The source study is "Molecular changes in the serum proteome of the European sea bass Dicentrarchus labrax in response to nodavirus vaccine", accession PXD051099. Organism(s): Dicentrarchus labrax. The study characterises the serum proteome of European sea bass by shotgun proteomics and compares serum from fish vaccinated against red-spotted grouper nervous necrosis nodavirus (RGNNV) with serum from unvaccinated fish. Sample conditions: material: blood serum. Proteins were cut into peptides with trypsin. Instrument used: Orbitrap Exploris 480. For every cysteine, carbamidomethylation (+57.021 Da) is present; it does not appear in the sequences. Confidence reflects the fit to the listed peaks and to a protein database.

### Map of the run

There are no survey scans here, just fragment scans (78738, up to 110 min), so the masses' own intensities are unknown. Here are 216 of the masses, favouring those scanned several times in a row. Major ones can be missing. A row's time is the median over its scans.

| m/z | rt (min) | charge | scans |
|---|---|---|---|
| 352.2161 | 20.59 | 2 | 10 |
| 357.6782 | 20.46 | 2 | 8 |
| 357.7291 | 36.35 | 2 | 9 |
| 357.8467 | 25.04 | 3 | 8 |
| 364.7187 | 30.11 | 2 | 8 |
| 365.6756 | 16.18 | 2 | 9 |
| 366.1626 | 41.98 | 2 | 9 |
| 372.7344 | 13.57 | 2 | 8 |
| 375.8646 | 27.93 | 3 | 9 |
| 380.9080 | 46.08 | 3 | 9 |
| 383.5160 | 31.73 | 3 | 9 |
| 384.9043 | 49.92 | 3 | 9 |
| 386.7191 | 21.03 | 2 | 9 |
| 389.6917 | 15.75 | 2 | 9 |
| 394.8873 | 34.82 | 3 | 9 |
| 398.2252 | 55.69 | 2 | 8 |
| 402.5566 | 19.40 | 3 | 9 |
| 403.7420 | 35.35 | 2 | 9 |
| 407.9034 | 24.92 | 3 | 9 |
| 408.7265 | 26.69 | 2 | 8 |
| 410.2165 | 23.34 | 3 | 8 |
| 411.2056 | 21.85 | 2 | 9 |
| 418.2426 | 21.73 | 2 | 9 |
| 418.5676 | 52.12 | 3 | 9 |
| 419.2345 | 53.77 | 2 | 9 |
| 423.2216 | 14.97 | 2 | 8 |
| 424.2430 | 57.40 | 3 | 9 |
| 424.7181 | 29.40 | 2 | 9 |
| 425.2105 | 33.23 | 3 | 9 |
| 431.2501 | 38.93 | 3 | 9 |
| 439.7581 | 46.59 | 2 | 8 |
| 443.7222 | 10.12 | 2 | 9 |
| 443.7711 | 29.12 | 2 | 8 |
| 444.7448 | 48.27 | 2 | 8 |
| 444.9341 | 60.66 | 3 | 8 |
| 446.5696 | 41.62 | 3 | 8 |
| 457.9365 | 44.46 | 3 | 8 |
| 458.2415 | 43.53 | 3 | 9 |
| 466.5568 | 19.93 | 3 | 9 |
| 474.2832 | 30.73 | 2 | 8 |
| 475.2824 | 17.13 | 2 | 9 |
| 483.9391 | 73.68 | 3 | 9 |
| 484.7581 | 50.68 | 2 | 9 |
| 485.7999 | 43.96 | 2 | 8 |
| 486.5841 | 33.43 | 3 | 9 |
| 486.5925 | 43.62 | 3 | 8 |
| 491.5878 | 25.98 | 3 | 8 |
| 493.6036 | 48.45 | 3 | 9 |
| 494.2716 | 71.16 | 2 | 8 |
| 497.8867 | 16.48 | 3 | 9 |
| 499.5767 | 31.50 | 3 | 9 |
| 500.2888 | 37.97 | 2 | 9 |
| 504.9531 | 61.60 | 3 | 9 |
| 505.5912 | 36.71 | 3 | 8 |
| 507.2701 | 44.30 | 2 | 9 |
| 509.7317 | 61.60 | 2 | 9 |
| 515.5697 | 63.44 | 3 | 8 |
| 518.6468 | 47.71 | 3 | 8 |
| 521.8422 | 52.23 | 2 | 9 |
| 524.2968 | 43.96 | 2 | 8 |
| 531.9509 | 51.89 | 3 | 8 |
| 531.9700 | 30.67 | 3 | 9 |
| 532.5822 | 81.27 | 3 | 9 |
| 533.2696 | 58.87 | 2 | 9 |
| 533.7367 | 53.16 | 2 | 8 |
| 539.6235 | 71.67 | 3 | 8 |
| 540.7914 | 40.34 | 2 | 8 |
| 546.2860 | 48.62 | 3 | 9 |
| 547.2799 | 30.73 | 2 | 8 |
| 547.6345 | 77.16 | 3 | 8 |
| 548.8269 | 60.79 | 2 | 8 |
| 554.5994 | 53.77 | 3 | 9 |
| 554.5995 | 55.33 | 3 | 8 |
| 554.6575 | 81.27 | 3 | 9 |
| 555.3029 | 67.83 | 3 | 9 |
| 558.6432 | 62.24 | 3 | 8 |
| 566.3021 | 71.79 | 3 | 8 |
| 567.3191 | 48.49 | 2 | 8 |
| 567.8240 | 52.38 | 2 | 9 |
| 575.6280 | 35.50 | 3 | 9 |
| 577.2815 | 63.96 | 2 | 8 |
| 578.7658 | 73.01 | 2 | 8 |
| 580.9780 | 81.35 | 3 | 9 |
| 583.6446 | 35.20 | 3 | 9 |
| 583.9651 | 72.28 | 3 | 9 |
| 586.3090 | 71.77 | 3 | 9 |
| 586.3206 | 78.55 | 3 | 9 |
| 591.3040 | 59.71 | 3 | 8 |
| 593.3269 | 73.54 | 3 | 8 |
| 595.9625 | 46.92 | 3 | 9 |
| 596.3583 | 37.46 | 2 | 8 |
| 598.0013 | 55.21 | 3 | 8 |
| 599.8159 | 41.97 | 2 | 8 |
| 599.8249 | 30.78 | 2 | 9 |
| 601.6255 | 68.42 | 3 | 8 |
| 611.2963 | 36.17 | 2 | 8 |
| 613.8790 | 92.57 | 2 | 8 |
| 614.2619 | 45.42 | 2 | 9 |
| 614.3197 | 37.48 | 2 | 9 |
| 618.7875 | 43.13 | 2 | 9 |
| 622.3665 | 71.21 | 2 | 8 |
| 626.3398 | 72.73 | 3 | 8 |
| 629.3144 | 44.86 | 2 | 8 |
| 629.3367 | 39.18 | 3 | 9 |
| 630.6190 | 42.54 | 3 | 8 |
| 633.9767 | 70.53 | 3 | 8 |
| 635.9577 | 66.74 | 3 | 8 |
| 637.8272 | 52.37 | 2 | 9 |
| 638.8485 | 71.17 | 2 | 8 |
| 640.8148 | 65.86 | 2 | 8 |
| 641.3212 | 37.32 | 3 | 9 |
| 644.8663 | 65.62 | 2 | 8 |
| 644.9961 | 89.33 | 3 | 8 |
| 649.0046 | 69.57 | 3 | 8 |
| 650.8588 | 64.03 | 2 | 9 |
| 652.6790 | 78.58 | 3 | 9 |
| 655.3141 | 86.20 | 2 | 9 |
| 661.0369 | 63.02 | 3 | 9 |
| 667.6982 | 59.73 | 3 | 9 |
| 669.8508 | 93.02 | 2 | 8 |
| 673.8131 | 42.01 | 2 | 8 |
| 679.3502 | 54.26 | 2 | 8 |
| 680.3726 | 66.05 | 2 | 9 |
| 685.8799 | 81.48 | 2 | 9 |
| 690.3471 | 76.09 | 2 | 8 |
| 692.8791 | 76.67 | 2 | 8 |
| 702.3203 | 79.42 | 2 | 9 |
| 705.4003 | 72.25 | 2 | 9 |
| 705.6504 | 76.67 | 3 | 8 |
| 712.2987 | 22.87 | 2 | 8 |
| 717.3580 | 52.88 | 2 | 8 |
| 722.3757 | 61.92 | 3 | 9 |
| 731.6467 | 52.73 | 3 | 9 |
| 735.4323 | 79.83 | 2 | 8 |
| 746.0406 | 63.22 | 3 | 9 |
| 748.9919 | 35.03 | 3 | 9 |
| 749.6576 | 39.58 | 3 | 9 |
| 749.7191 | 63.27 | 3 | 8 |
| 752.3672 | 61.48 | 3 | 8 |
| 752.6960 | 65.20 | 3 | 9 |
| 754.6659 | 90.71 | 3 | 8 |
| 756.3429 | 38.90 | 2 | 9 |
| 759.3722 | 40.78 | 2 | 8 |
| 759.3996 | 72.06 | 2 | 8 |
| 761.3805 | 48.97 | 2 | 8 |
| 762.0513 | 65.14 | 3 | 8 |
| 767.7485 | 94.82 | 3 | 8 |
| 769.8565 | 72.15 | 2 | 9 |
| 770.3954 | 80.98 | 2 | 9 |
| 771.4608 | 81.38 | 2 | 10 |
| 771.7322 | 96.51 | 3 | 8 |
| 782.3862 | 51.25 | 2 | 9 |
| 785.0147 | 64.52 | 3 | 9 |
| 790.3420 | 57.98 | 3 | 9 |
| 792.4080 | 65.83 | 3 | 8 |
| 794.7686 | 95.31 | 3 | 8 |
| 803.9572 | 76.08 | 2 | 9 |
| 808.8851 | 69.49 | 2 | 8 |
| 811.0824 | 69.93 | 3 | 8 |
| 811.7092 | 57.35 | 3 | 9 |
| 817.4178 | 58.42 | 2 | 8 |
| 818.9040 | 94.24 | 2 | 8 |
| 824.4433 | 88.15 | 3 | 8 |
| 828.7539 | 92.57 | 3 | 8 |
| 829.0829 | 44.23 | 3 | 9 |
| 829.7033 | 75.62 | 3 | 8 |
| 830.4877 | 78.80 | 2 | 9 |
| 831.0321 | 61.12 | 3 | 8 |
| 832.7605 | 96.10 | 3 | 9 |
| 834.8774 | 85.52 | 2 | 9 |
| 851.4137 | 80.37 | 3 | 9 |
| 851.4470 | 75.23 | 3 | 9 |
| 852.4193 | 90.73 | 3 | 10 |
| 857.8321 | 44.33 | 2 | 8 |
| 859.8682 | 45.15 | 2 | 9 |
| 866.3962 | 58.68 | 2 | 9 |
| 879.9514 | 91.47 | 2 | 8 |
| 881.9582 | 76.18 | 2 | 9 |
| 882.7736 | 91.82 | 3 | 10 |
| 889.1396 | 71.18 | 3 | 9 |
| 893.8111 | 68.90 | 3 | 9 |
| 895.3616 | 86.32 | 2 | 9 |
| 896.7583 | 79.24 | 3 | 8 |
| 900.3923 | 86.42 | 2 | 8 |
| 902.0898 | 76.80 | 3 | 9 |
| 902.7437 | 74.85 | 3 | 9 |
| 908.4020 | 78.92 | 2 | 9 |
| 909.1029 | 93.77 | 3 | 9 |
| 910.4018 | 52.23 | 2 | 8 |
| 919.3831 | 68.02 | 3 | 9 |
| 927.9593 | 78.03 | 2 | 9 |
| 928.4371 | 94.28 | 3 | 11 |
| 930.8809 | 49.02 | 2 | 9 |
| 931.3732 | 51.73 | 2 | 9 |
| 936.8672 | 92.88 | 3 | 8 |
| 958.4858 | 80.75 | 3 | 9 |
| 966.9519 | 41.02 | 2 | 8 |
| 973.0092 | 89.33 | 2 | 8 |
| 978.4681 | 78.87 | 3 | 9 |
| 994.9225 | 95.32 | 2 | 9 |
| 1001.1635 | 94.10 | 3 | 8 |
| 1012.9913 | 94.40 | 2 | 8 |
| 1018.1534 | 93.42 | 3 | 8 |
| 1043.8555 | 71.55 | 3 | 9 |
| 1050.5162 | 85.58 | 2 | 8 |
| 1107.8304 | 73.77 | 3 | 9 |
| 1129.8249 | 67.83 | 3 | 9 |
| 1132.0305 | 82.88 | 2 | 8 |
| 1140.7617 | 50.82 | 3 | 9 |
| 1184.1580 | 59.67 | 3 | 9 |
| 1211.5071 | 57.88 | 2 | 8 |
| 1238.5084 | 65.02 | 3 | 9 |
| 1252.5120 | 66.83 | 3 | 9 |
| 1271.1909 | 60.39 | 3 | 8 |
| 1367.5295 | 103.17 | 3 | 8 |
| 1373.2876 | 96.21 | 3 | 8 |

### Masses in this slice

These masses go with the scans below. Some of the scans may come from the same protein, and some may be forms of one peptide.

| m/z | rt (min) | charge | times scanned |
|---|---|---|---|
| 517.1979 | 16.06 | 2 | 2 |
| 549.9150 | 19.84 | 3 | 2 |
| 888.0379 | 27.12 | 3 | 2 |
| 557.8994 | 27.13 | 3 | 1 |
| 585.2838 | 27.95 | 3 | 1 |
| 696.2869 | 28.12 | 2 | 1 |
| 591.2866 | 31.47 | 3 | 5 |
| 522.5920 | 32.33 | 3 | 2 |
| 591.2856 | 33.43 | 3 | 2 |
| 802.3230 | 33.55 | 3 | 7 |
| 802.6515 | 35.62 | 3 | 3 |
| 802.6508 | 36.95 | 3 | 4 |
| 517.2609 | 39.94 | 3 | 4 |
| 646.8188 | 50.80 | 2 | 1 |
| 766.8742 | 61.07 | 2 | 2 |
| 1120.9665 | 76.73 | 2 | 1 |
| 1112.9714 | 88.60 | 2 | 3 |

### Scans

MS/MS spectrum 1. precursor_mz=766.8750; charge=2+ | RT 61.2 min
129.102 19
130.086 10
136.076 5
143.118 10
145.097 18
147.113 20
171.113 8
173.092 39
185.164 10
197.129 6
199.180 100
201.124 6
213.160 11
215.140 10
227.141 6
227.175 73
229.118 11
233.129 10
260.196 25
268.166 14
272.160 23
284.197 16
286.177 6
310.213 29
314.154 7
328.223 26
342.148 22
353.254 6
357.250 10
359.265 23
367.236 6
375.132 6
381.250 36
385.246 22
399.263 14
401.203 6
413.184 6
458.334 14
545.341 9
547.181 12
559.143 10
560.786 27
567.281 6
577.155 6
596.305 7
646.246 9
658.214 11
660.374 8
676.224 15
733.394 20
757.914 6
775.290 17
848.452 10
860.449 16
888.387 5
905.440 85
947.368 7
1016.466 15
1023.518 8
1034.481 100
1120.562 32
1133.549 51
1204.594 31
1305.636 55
Best candidate: [Gln->pyro-Glu]-QMVAPYAEDLREK - 0.90
Ion assignments: y1-H2O 129.102; y1-NH3 130.086; Y immonium 136.076; y1 147.113; a3 314.154; b3 342.148; b4 413.184; y4 545.341; y9++ 560.786; y10++ 596.305; y5 660.374; y7 860.449; y8 1023.518; y9 1120.562
Apparently also in the isolation window: ILTAVEGDCDVVLK [z=2] - b2 227.175; y2 260.196; b3 328.223; y3 359.265; b4 399.263; y4 458.334; y6 733.394; y8 905.440; y9 1034.481; y10 1133.549; y11 1204.594; y12 1305.636

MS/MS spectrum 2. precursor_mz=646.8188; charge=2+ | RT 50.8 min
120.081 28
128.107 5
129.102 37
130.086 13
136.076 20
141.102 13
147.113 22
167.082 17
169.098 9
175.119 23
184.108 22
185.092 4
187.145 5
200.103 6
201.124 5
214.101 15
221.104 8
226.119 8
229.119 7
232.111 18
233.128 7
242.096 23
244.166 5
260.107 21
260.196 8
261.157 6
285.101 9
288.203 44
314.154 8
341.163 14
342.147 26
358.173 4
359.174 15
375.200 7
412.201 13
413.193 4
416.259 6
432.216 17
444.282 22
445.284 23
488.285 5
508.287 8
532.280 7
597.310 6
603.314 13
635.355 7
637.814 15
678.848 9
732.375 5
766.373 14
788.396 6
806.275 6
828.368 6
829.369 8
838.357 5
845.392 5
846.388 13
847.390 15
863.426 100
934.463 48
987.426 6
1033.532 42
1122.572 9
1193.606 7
Best candidate: QMVAPYAEDLR - 0.99
Ion assignments: Y immonium 136.076; internal-AP-CO 141.102; internal-AP 169.098; y1 175.119; internal-DL-CO 201.124; internal-DL 229.119; a2 232.111; b2-H2O 242.096; b2 260.107; y2 288.203; b3-H2O 341.163; b3-NH3 342.147; b3 359.174; b4-H2O 412.201; y7++ 432.216; y5 603.314; p-H2O++ 637.814; y6 766.373; y7 863.426; y8 934.463; b9-H2O 987.426; y9 1033.532

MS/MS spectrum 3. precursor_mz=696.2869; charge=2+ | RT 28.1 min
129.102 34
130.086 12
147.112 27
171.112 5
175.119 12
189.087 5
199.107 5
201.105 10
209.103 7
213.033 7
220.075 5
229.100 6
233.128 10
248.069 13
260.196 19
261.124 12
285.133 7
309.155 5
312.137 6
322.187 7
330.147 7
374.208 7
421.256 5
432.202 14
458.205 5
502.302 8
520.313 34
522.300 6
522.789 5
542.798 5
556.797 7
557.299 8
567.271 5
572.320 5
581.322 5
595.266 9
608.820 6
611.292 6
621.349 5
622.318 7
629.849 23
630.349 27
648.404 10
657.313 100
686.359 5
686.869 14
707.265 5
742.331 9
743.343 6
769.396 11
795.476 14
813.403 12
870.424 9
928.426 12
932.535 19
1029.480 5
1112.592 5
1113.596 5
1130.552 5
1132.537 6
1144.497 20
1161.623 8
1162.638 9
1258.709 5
Best candidate: SCN[Deamidated]TDGVPGAPCR - 0.99
Ion assignments: y1 175.119; a2 220.075; b2 248.069; y3 432.202; y6 657.313; y8 813.403; y9 928.426; y10 1029.480; y11 1144.497

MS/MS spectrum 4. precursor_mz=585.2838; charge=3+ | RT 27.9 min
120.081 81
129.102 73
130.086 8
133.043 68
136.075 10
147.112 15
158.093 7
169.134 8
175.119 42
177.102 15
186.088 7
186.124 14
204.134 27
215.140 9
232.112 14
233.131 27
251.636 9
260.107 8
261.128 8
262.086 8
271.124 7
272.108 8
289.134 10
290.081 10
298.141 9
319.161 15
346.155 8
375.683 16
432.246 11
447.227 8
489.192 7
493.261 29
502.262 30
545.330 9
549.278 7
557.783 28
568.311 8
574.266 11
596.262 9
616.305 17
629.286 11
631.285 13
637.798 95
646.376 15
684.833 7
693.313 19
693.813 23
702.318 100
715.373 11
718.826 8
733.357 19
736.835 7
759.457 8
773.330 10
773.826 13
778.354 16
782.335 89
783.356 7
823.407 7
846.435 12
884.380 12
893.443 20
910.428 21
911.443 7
Best candidate: CKPCHN[Ammonia-loss]GGTLTLLDGK - 0.70 or something else - 0.30
Ion assignments: y1-H2O 129.102; y1-NH3 130.086; a1 133.043; y1 147.112; y2-H2O 186.124; y2 204.134; b2-H2O 271.124; b2-NH3 272.108; b2 289.134; y3 319.161; y4 432.246; b9-H2O++ 489.192; y5 545.330; b11-H2O++ 596.262; y6 646.376; y13++ 684.833; y14++ 733.357; y7 759.457

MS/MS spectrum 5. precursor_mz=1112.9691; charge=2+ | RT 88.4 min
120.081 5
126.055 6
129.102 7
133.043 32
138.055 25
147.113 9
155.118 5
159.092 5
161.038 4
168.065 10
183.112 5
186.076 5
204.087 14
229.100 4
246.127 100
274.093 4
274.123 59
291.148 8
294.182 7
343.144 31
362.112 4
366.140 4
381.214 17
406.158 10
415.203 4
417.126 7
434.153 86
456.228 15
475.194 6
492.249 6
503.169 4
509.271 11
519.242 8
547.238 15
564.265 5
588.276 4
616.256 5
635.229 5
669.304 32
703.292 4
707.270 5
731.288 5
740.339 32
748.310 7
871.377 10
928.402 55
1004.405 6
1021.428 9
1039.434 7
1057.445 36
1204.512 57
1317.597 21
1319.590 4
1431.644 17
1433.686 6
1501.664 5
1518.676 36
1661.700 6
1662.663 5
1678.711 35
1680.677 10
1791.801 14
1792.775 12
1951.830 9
Best candidate: CICLCSNLFEGMACQSFK - 0.99
Ion assignments: F immonium 120.081; y1-H2O 129.102; a1 133.043; y1 147.113; a2 246.127; b2 274.123; y2 294.182; internal-CSN 362.112; y3 381.214; a3 406.158; b3 434.153; internal-LCSN 475.194; y4-NH3 492.249; y4 509.271; a4 519.242; b4 547.238; y5 669.304; b5 707.270; y6 740.339; y7 871.377; y8 928.402; b8-NH3 1004.405; b8 1021.428; y9-H2O 1039.434; y9 1057.445; y10 1204.512; y11 1317.597; y12 1431.644; y13 1518.676; y14 1678.711; y15 1791.801; y16 1951.830

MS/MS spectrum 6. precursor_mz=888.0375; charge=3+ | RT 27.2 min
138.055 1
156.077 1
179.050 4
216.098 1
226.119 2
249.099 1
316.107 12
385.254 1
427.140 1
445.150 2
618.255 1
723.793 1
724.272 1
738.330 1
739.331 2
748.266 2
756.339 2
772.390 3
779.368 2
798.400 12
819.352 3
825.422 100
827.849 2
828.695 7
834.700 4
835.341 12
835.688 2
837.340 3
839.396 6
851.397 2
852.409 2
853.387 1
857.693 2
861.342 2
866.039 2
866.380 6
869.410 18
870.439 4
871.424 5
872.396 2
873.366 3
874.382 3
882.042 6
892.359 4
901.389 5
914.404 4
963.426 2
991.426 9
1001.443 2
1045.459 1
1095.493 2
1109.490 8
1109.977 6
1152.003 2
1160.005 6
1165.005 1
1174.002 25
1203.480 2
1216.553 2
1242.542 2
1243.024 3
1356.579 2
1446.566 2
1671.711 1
Best candidate: TRSCNTDGVPGAPCRGDISSEEHC - 0.90
Ion assignments: y1 179.050; internal-PGA 226.119; y2 316.107; y3-H2O 427.140; y3 445.150; y12++ 723.793; y6 748.266; y15-NH3++ 827.849; b7 835.341; y7 861.342; p-H2O+++ 882.042; b8 892.359; b17++ 901.389; y17++ 914.404; b9 991.426; b19++ 1001.443; b21++ 1109.490; b22-H2O++ 1165.005; b22++ 1174.002; b12 1216.553; b23++ 1242.542; y12 1446.566; y15 1671.711

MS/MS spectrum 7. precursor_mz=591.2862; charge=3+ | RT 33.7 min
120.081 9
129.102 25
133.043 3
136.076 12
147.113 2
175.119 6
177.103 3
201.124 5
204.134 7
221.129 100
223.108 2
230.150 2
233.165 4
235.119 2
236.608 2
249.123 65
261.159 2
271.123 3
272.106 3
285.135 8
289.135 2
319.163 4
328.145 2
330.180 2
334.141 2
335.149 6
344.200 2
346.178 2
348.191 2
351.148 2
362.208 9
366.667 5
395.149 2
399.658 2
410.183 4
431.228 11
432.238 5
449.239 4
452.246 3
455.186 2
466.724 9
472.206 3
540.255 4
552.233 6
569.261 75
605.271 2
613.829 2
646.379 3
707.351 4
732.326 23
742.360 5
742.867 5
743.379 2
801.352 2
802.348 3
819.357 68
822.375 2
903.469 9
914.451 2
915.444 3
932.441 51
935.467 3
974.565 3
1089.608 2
Best candidate: CKPCHN[Deamidated]GGTLTLLDGK - 0.85 or something else - 0.15
Ion assignments: y1-H2O 129.102; a1 133.043; y1 147.113; y2 204.134; b2-H2O 271.123; b2-NH3 272.106; b2 289.135; y3 319.163; b6++ 399.658; y4 432.238; b11-H2O++ 605.271; y12++ 613.829; y6 646.379; y14++ 742.360; y14++ isotope 742.867; y10 974.565

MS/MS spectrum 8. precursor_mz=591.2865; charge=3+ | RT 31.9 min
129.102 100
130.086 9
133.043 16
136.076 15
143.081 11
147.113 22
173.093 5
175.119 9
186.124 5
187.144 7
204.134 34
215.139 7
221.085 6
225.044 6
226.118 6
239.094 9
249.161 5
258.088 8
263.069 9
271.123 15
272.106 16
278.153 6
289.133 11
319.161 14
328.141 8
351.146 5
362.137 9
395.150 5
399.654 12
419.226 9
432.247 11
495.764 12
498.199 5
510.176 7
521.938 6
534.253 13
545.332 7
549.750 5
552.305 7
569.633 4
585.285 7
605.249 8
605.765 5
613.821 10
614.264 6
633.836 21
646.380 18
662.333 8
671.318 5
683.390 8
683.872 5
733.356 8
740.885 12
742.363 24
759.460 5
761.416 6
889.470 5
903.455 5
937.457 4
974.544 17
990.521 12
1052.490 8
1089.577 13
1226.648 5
The same precursor as scan 7, but 2 min earlier. The peaks in common include scan 7's y1, y2, y3, y4, y6, y10, y12++ and y14++.
Best candidate: CKPCHN[Deamidated]GGTLTLLDGK - 0.99
Ion assignments: y1-H2O 129.102; y1-NH3 130.086; a1 133.043; y1 147.113; y2-H2O 186.124; internal-TL-CO 187.144; y2 204.134; internal-TL 215.139; internal-PC 258.088; b2-H2O 271.123; b2-NH3 272.106; b2 289.133; y3 319.161; internal-PCH 395.150; b6++ 399.654; y4 432.247; b9-H2O++ 498.199; internal-PCHN[Deamidated] 510.176; y5 545.332; p-H2O+++ 585.285; y12++ 613.821; b11++ 614.264; y6 646.380; y14-H2O++ 733.356; y14++ 742.363; y7 759.460; y10 974.544; y11 1089.577; y12 1226.648

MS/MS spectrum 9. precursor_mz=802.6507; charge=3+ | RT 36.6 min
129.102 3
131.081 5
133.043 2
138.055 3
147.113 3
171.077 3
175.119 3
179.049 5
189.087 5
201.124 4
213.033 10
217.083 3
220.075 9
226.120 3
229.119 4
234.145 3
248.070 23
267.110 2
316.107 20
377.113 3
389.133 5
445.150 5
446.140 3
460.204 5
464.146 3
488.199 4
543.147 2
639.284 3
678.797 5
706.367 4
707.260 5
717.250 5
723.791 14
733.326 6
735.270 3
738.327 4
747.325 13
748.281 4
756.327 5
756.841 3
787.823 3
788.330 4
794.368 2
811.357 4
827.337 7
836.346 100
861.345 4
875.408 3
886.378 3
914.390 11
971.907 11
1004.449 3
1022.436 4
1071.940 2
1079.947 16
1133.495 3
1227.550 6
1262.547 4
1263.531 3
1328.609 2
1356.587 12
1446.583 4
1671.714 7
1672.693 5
Relative to scan 3, this peptide measures about 1014.37 Da heavier. The peaks in common include scan 3's b2. Shifted by that mass: scan 3's y3 to 1446.583 (y12 here), y6 to 1671.714 (y15 here).
Best candidate: SCN[Deamidated]TDGVPGAPCRGDISSEEHC - 0.99
Ion assignments: C(cam) immonium 133.043; y1 179.049; internal-N[Deamidated]T-CO 189.087; internal-IS 201.124; internal-N[Deamidated]T 217.083; a2 220.075; internal-PGA 226.120; internal-DI 229.119; b2 248.070; internal-EH 267.110; y2 316.107; internal-CN[Deamidated]T 377.113; internal-N[Deamidated]TDG 389.133; y3 445.150; b4-H2O 446.140; b4 464.146; b7-H2O 717.250; y12++ 723.791; b7 735.270; y14++ 787.823; y14++ isotope 788.330; y15-H2O++ 827.337; y15++ 836.346; y7 861.345; y17++ 914.390; y18++ 971.907; y19++ 1022.436; y20++ 1079.947; y12 1446.583; y15 1671.714

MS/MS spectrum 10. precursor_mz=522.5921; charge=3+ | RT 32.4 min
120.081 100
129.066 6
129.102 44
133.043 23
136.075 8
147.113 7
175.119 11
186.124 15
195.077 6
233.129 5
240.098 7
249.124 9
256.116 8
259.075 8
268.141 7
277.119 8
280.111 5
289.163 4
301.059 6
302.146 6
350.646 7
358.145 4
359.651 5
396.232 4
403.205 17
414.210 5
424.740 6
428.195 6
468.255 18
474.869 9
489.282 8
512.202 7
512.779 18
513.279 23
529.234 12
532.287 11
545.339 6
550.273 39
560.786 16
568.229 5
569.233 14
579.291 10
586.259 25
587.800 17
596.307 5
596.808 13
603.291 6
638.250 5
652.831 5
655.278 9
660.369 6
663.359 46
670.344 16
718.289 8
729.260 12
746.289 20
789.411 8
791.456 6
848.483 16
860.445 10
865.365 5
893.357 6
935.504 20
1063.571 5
Relative to scan 1, this peptide measures about 33.02 Da heavier. The peaks in common include that scan's y1, y4, y5, y7, y9++ and y10++.
Best candidate: QM[Oxidation]VAPYAEDLREK - 0.90
Ion assignments: y1-H2O 129.102; Y immonium 136.075; y1 147.113; b2-NH3 259.075; b3-NH3 358.145; b4-H2O 428.195; y4 545.339; y9++ 560.786; y10++ 596.307; y5 660.369; y6 789.411; y7 860.445

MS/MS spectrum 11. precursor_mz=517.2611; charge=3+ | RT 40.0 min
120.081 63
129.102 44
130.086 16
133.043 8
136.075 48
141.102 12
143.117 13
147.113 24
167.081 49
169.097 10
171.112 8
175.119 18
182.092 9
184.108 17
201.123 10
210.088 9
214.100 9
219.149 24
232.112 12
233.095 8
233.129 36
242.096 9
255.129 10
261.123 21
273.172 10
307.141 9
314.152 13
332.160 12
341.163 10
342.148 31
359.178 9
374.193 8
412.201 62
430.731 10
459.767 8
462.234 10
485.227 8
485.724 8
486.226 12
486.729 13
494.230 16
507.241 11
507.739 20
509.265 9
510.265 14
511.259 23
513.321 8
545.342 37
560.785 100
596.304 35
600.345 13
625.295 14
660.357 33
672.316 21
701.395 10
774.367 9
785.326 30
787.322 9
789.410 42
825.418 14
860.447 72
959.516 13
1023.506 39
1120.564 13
Against scan 10, this peptide measures about 15.99 Da lighter. Shared peaks include that scan's y1, y4, y6, y7, y9++ and y10++.
Best candidate: QMVAPYAEDLREK - 0.99
Ion assignments: y1-H2O 129.102; y1-NH3 130.086; Y immonium 136.075; internal-AP-CO 141.102; internal-VA-CO 143.117; y1 147.113; internal-AP 169.097; internal-VA 171.112; a2 232.112; internal-PY-CO 233.129; b2-H2O 242.096; internal-PY 261.123; y4++ 273.172; internal-APY 332.160; b3-H2O 341.163; b3-NH3 342.148; b3 359.178; b4-H2O 412.201; y7++ 430.731; p-H2O+++ 511.259; y4 545.342; y9++ 560.785; y10++ 596.304; b6-H2O 672.316; y6 789.410; y7 860.447; y8 1023.506; y9 1120.564

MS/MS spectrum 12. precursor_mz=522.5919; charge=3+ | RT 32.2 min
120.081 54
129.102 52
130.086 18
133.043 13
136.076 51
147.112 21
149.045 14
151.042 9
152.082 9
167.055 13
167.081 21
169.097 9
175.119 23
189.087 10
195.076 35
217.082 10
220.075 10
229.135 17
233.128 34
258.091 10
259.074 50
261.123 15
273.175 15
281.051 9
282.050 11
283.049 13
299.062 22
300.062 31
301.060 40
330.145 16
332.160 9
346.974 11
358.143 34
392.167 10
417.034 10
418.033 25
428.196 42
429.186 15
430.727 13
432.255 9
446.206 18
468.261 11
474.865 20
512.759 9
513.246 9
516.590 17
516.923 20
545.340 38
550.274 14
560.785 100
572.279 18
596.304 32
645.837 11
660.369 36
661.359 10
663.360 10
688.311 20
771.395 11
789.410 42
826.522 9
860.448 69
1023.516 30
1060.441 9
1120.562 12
The same precursor as scan 10 and at about the same time. The peaks in common include scan 10's y1, y4, y5, y6, y7, y9++ and y10++.
Best candidate: QM[Oxidation]VAPYAEDLREK - 0.99
Ion assignments: y1-H2O 129.102; y1-NH3 130.086; Y immonium 136.076; y1 147.112; internal-AP 169.097; internal-PY-CO 233.128; b2-H2O 258.091; b2-NH3 259.074; internal-PY 261.123; y4++ 273.175; internal-APY 332.160; b3-NH3 358.143; b4-H2O 428.196; y7++ 430.727; y3 432.255; b4 446.206; p-H2O+++ 516.590; p-H2O+++ isotope 516.923; y4 545.340; y9++ 560.785; y10++ 596.304; y11++ 645.837; y5 660.369; b6-H2O 688.311; y6-H2O 771.395; y6 789.410; y7 860.448; y8 1023.516; y9 1120.562

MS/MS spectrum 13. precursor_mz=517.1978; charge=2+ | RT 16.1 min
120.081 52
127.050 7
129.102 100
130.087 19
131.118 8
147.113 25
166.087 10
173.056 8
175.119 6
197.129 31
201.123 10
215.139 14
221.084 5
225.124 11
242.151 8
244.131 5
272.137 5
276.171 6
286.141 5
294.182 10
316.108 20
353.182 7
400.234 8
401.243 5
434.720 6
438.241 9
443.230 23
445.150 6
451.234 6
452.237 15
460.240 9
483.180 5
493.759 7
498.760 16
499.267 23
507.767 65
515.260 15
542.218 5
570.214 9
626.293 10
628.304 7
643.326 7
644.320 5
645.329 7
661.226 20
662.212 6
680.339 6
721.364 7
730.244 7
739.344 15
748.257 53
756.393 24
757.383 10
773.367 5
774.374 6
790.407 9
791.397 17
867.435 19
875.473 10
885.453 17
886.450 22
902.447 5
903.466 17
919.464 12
Against scan 6, the neutral mass is about 1628.71 Da lighter. Shared peaks include scan 6's y2, y3 and y6.
Best candidate: GDISSEEHC - 0.90
Ion assignments: b2 173.056; b3 286.141; y2 316.108; y3 445.150; y5 661.226; y6-H2O 730.244; y6 748.257

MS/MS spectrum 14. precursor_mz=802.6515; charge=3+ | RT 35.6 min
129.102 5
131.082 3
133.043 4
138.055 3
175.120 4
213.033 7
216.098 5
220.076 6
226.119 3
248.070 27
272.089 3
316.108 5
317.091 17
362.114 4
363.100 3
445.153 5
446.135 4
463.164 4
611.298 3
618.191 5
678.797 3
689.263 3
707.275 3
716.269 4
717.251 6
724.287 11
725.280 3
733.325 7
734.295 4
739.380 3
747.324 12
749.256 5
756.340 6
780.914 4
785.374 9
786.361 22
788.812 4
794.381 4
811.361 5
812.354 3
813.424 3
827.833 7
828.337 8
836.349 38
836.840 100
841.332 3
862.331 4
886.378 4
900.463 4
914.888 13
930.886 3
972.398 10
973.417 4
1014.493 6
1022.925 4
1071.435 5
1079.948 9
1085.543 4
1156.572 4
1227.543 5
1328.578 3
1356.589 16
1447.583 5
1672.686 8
Best candidate: no confident match

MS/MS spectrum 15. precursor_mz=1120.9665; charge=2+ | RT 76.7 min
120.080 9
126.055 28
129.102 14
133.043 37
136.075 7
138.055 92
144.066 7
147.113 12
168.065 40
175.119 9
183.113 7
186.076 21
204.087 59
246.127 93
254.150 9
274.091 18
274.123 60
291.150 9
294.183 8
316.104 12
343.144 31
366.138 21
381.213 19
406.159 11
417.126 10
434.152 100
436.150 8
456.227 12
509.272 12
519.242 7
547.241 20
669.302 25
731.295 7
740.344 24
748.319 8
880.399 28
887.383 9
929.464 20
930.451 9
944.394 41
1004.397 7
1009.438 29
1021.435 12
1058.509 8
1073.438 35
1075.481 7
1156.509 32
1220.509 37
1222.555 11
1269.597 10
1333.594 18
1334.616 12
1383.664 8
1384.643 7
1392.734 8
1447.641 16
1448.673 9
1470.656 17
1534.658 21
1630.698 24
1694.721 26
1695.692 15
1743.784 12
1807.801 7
Relative to scan 5, the neutral mass is about 15.99 Da heavier. Shared peaks include scan 5's b4, b8, y1, y2, y3, y4, y5 and y6. Moved by the same mass: scan 5's y7 to 887.383, y8 to 944.394, y9 to 1073.438, y10 to 1220.509, y11 to 1333.594.
Best candidate: CICLCSNLFEGM[Oxidation]ACQSFK - 0.99
Ion assignments: F immonium 120.080; y1-H2O 129.102; a1 133.043; y1 147.113; a2 246.127; b2 274.123; y2 294.183; y3 381.213; a3 406.159; b3 434.152; y4 509.272; a4 519.242; b4 547.241; y5 669.302; y6 740.344; y8-CH4SO 880.399; y7 887.383; y8 944.394; b8-NH3 1004.397; y9-CH4SO 1009.438; b8 1021.435; y9 1073.438; y10-CH4SO 1156.509; y10 1220.509; y11-CH4SO 1269.597; y11 1333.594; y12 1447.641; y13 1534.658; y14-CH4SO 1630.698; y14 1694.721; y15-CH4SO 1743.784; y15 1807.801

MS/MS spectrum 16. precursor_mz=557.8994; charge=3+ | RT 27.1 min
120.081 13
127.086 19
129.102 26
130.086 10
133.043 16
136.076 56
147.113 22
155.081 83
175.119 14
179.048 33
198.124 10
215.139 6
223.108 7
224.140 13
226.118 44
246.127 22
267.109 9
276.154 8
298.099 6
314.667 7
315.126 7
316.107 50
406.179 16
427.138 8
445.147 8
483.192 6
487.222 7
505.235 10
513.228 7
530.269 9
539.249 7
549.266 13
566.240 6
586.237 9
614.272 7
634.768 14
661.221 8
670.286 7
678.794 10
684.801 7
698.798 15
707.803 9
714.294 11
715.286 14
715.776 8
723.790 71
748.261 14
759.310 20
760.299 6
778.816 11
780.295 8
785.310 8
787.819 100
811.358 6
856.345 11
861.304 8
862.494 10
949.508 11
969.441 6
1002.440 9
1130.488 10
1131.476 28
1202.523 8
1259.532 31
Relative to scan 13, the neutral mass is about 638.30 Da heavier. Shared peaks include that scan's y2, y3, y5 and y6. Moved by the same mass: scan 13's b2 to 811.358 (b8 here).
Best candidate: PGAPCRGDISSEEHC - 0.99
Ion assignments: a2 127.086; C(cam) immonium 133.043; b2 155.081; y1 179.048; a3 198.124; b3 226.118; internal-EH 267.109; y2-H2O 298.099; y2 316.107; b8++ 406.179; y3-H2O 427.138; y3 445.147; y10-H2O++ 586.237; b12++ 614.272; y5 661.221; b13-NH3++ 670.286; b13++ 678.794; y12++ 723.790; y6 748.261; y13++ 759.310; y14-H2O++ 778.816; y14++ 787.819; b8 811.358

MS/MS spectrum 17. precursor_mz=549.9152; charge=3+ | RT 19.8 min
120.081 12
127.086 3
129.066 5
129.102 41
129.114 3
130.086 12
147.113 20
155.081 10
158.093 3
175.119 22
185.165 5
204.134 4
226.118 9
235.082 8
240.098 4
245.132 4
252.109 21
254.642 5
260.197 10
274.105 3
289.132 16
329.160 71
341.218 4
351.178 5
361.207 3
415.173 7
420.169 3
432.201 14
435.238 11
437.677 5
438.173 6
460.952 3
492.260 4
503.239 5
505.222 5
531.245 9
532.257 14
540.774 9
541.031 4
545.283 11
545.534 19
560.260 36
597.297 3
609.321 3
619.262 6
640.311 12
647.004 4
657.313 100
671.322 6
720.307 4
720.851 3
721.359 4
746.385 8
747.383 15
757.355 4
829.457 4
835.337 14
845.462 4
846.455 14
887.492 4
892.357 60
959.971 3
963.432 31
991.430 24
Against scan 6, this peptide measures about 1014.37 Da lighter. The peaks in common include that scan's b7, b8 and b9. Shifted by that mass: scan 6's y12 to 432.201 (y3 here).
Best candidate: TRSCNTDGVPGAPCR - 0.99
Ion assignments: internal-PG-CO 127.086; internal-GA 129.066; R immonium 129.114; internal-PG 155.081; y1-NH3 158.093; y1 175.119; internal-PGA 226.118; internal-TDG 274.105; y6++ 329.160; y3-NH3 415.173; y3 432.201; b8-H2O++ 437.677; b8-NH3++ 438.173; y4 503.239; b4 505.222; y5 560.260; b5 619.262; y6 657.313; b6 720.307; b7 835.337; b8 892.357; a9 963.432; b9 991.430

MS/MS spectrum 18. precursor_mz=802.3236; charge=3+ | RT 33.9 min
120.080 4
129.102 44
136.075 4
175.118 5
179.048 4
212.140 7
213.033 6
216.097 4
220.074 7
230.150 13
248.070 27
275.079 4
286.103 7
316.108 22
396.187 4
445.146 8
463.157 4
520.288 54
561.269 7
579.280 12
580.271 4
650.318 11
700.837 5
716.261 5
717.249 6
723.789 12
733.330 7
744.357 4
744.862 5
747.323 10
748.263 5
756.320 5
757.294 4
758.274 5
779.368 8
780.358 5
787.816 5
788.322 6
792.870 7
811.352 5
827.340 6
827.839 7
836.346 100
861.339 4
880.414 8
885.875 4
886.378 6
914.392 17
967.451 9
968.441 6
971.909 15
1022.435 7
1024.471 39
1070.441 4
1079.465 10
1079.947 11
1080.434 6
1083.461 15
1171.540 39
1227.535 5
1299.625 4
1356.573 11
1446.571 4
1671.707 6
Relative to scan 9, this peptide measures about 0.98 Da lighter. The peaks in common include scan 9's y12, y12++, y14++, y15, y15++, y17++, y18++ and y19++. Moved by the same mass, divided by the ion's charge: that scan's b4 to 463.157, y20++ to 1079.465.
Best candidate: SCNTDGVPGAPCRGDISSEEHC - 0.99
Ion assignments: y1 179.048; internal-NT 216.097; a2 220.074; b2 248.070; internal-CN 275.079; y2 316.108; y3 445.146; b4 463.157; b7-H2O 716.261; b7-NH3 717.249; y12++ 723.789; y6 748.263; y14++ 787.816; y14++ isotope 788.322; y15-H2O++ 827.340; y15-NH3++ 827.839; y15++ 836.346; y7 861.339; y16++ 885.875; y16++ isotope 886.378; y17++ 914.392; y18++ 971.909; y19++ 1022.435; y20-H2O++ 1070.441; y20++ 1079.465; y12 1446.571; y15 1671.707

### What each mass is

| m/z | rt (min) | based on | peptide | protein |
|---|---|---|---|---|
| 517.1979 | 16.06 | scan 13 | GDISSEEHC | Complement component C9 (A0A8C4F532) |
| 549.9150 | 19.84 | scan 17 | TRSCNTDGVPGAPCR | Complement component C9 (A0A8C4F532) |
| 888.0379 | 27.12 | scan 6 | TRSCNTDGVPGAPCRGDISSEEHC | Complement component C9 (A0A8C4F532) |
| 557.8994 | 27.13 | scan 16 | PGAPCRGDISSEEHC | Complement component C9 (A0A8C4F532) |
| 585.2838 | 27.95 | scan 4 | CKPCHN[Ammonia-loss]GGTLTLLDGK (uncertain) | Complement component C9 (A0A8C4F532), if the peptide is right |
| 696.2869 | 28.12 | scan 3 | SCN[Deamidated]TDGVPGAPCR | Complement component C9 (A0A8C4F532) |
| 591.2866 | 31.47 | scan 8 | CKPCHN[Deamidated]GGTLTLLDGK | Complement component C9 (A0A8C4F532) |
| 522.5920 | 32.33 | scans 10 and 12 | QM[Oxidation]VAPYAEDLREK | Apolipoprotein A-IV (A0A8C4DA12) |
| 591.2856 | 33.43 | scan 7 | CKPCHN[Deamidated]GGTLTLLDGK | Complement component C9 (A0A8C4F532) |
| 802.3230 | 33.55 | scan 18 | SCNTDGVPGAPCRGDISSEEHC | Complement component C9 (A0A8C4F532) |
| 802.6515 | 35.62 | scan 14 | unknown | - |
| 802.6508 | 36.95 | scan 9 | SCN[Deamidated]TDGVPGAPCRGDISSEEHC | Complement component C9 (A0A8C4F532) |
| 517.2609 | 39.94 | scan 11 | QMVAPYAEDLREK | Apolipoprotein A-IV (A0A8C4DA12) |
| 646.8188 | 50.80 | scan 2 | QMVAPYAEDLR | Apolipoprotein A-IV (A0A8C4DA12) |
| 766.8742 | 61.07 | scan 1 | [Gln->pyro-Glu]-QMVAPYAEDLREK | Apolipoprotein A-IV (A0A8C4DA12) |
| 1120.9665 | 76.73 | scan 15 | CICLCSNLFEGM[Oxidation]ACQSFK | Complement component C9 (A0A8C4F532) |
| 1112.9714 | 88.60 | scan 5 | CICLCSNLFEGMACQSFK | Complement component C9 (A0A8C4F532) |

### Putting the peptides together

- Scans 1, 2, 10, 11 and 12: 2 peptides of Apolipoprotein A-IV (LOC127366627, A0A8C4DA12). These scans cover residues 224-236 of its 259 residues.
- Scans 3, 5, 6, 7, 8, 9, 13, 15, 16, 17 and 18: 8 peptides of Complement component C9 (A0A8C4F532). These scans cover residues 562-595 and 631-654 of its 654 residues. Scan 4 may belong here too.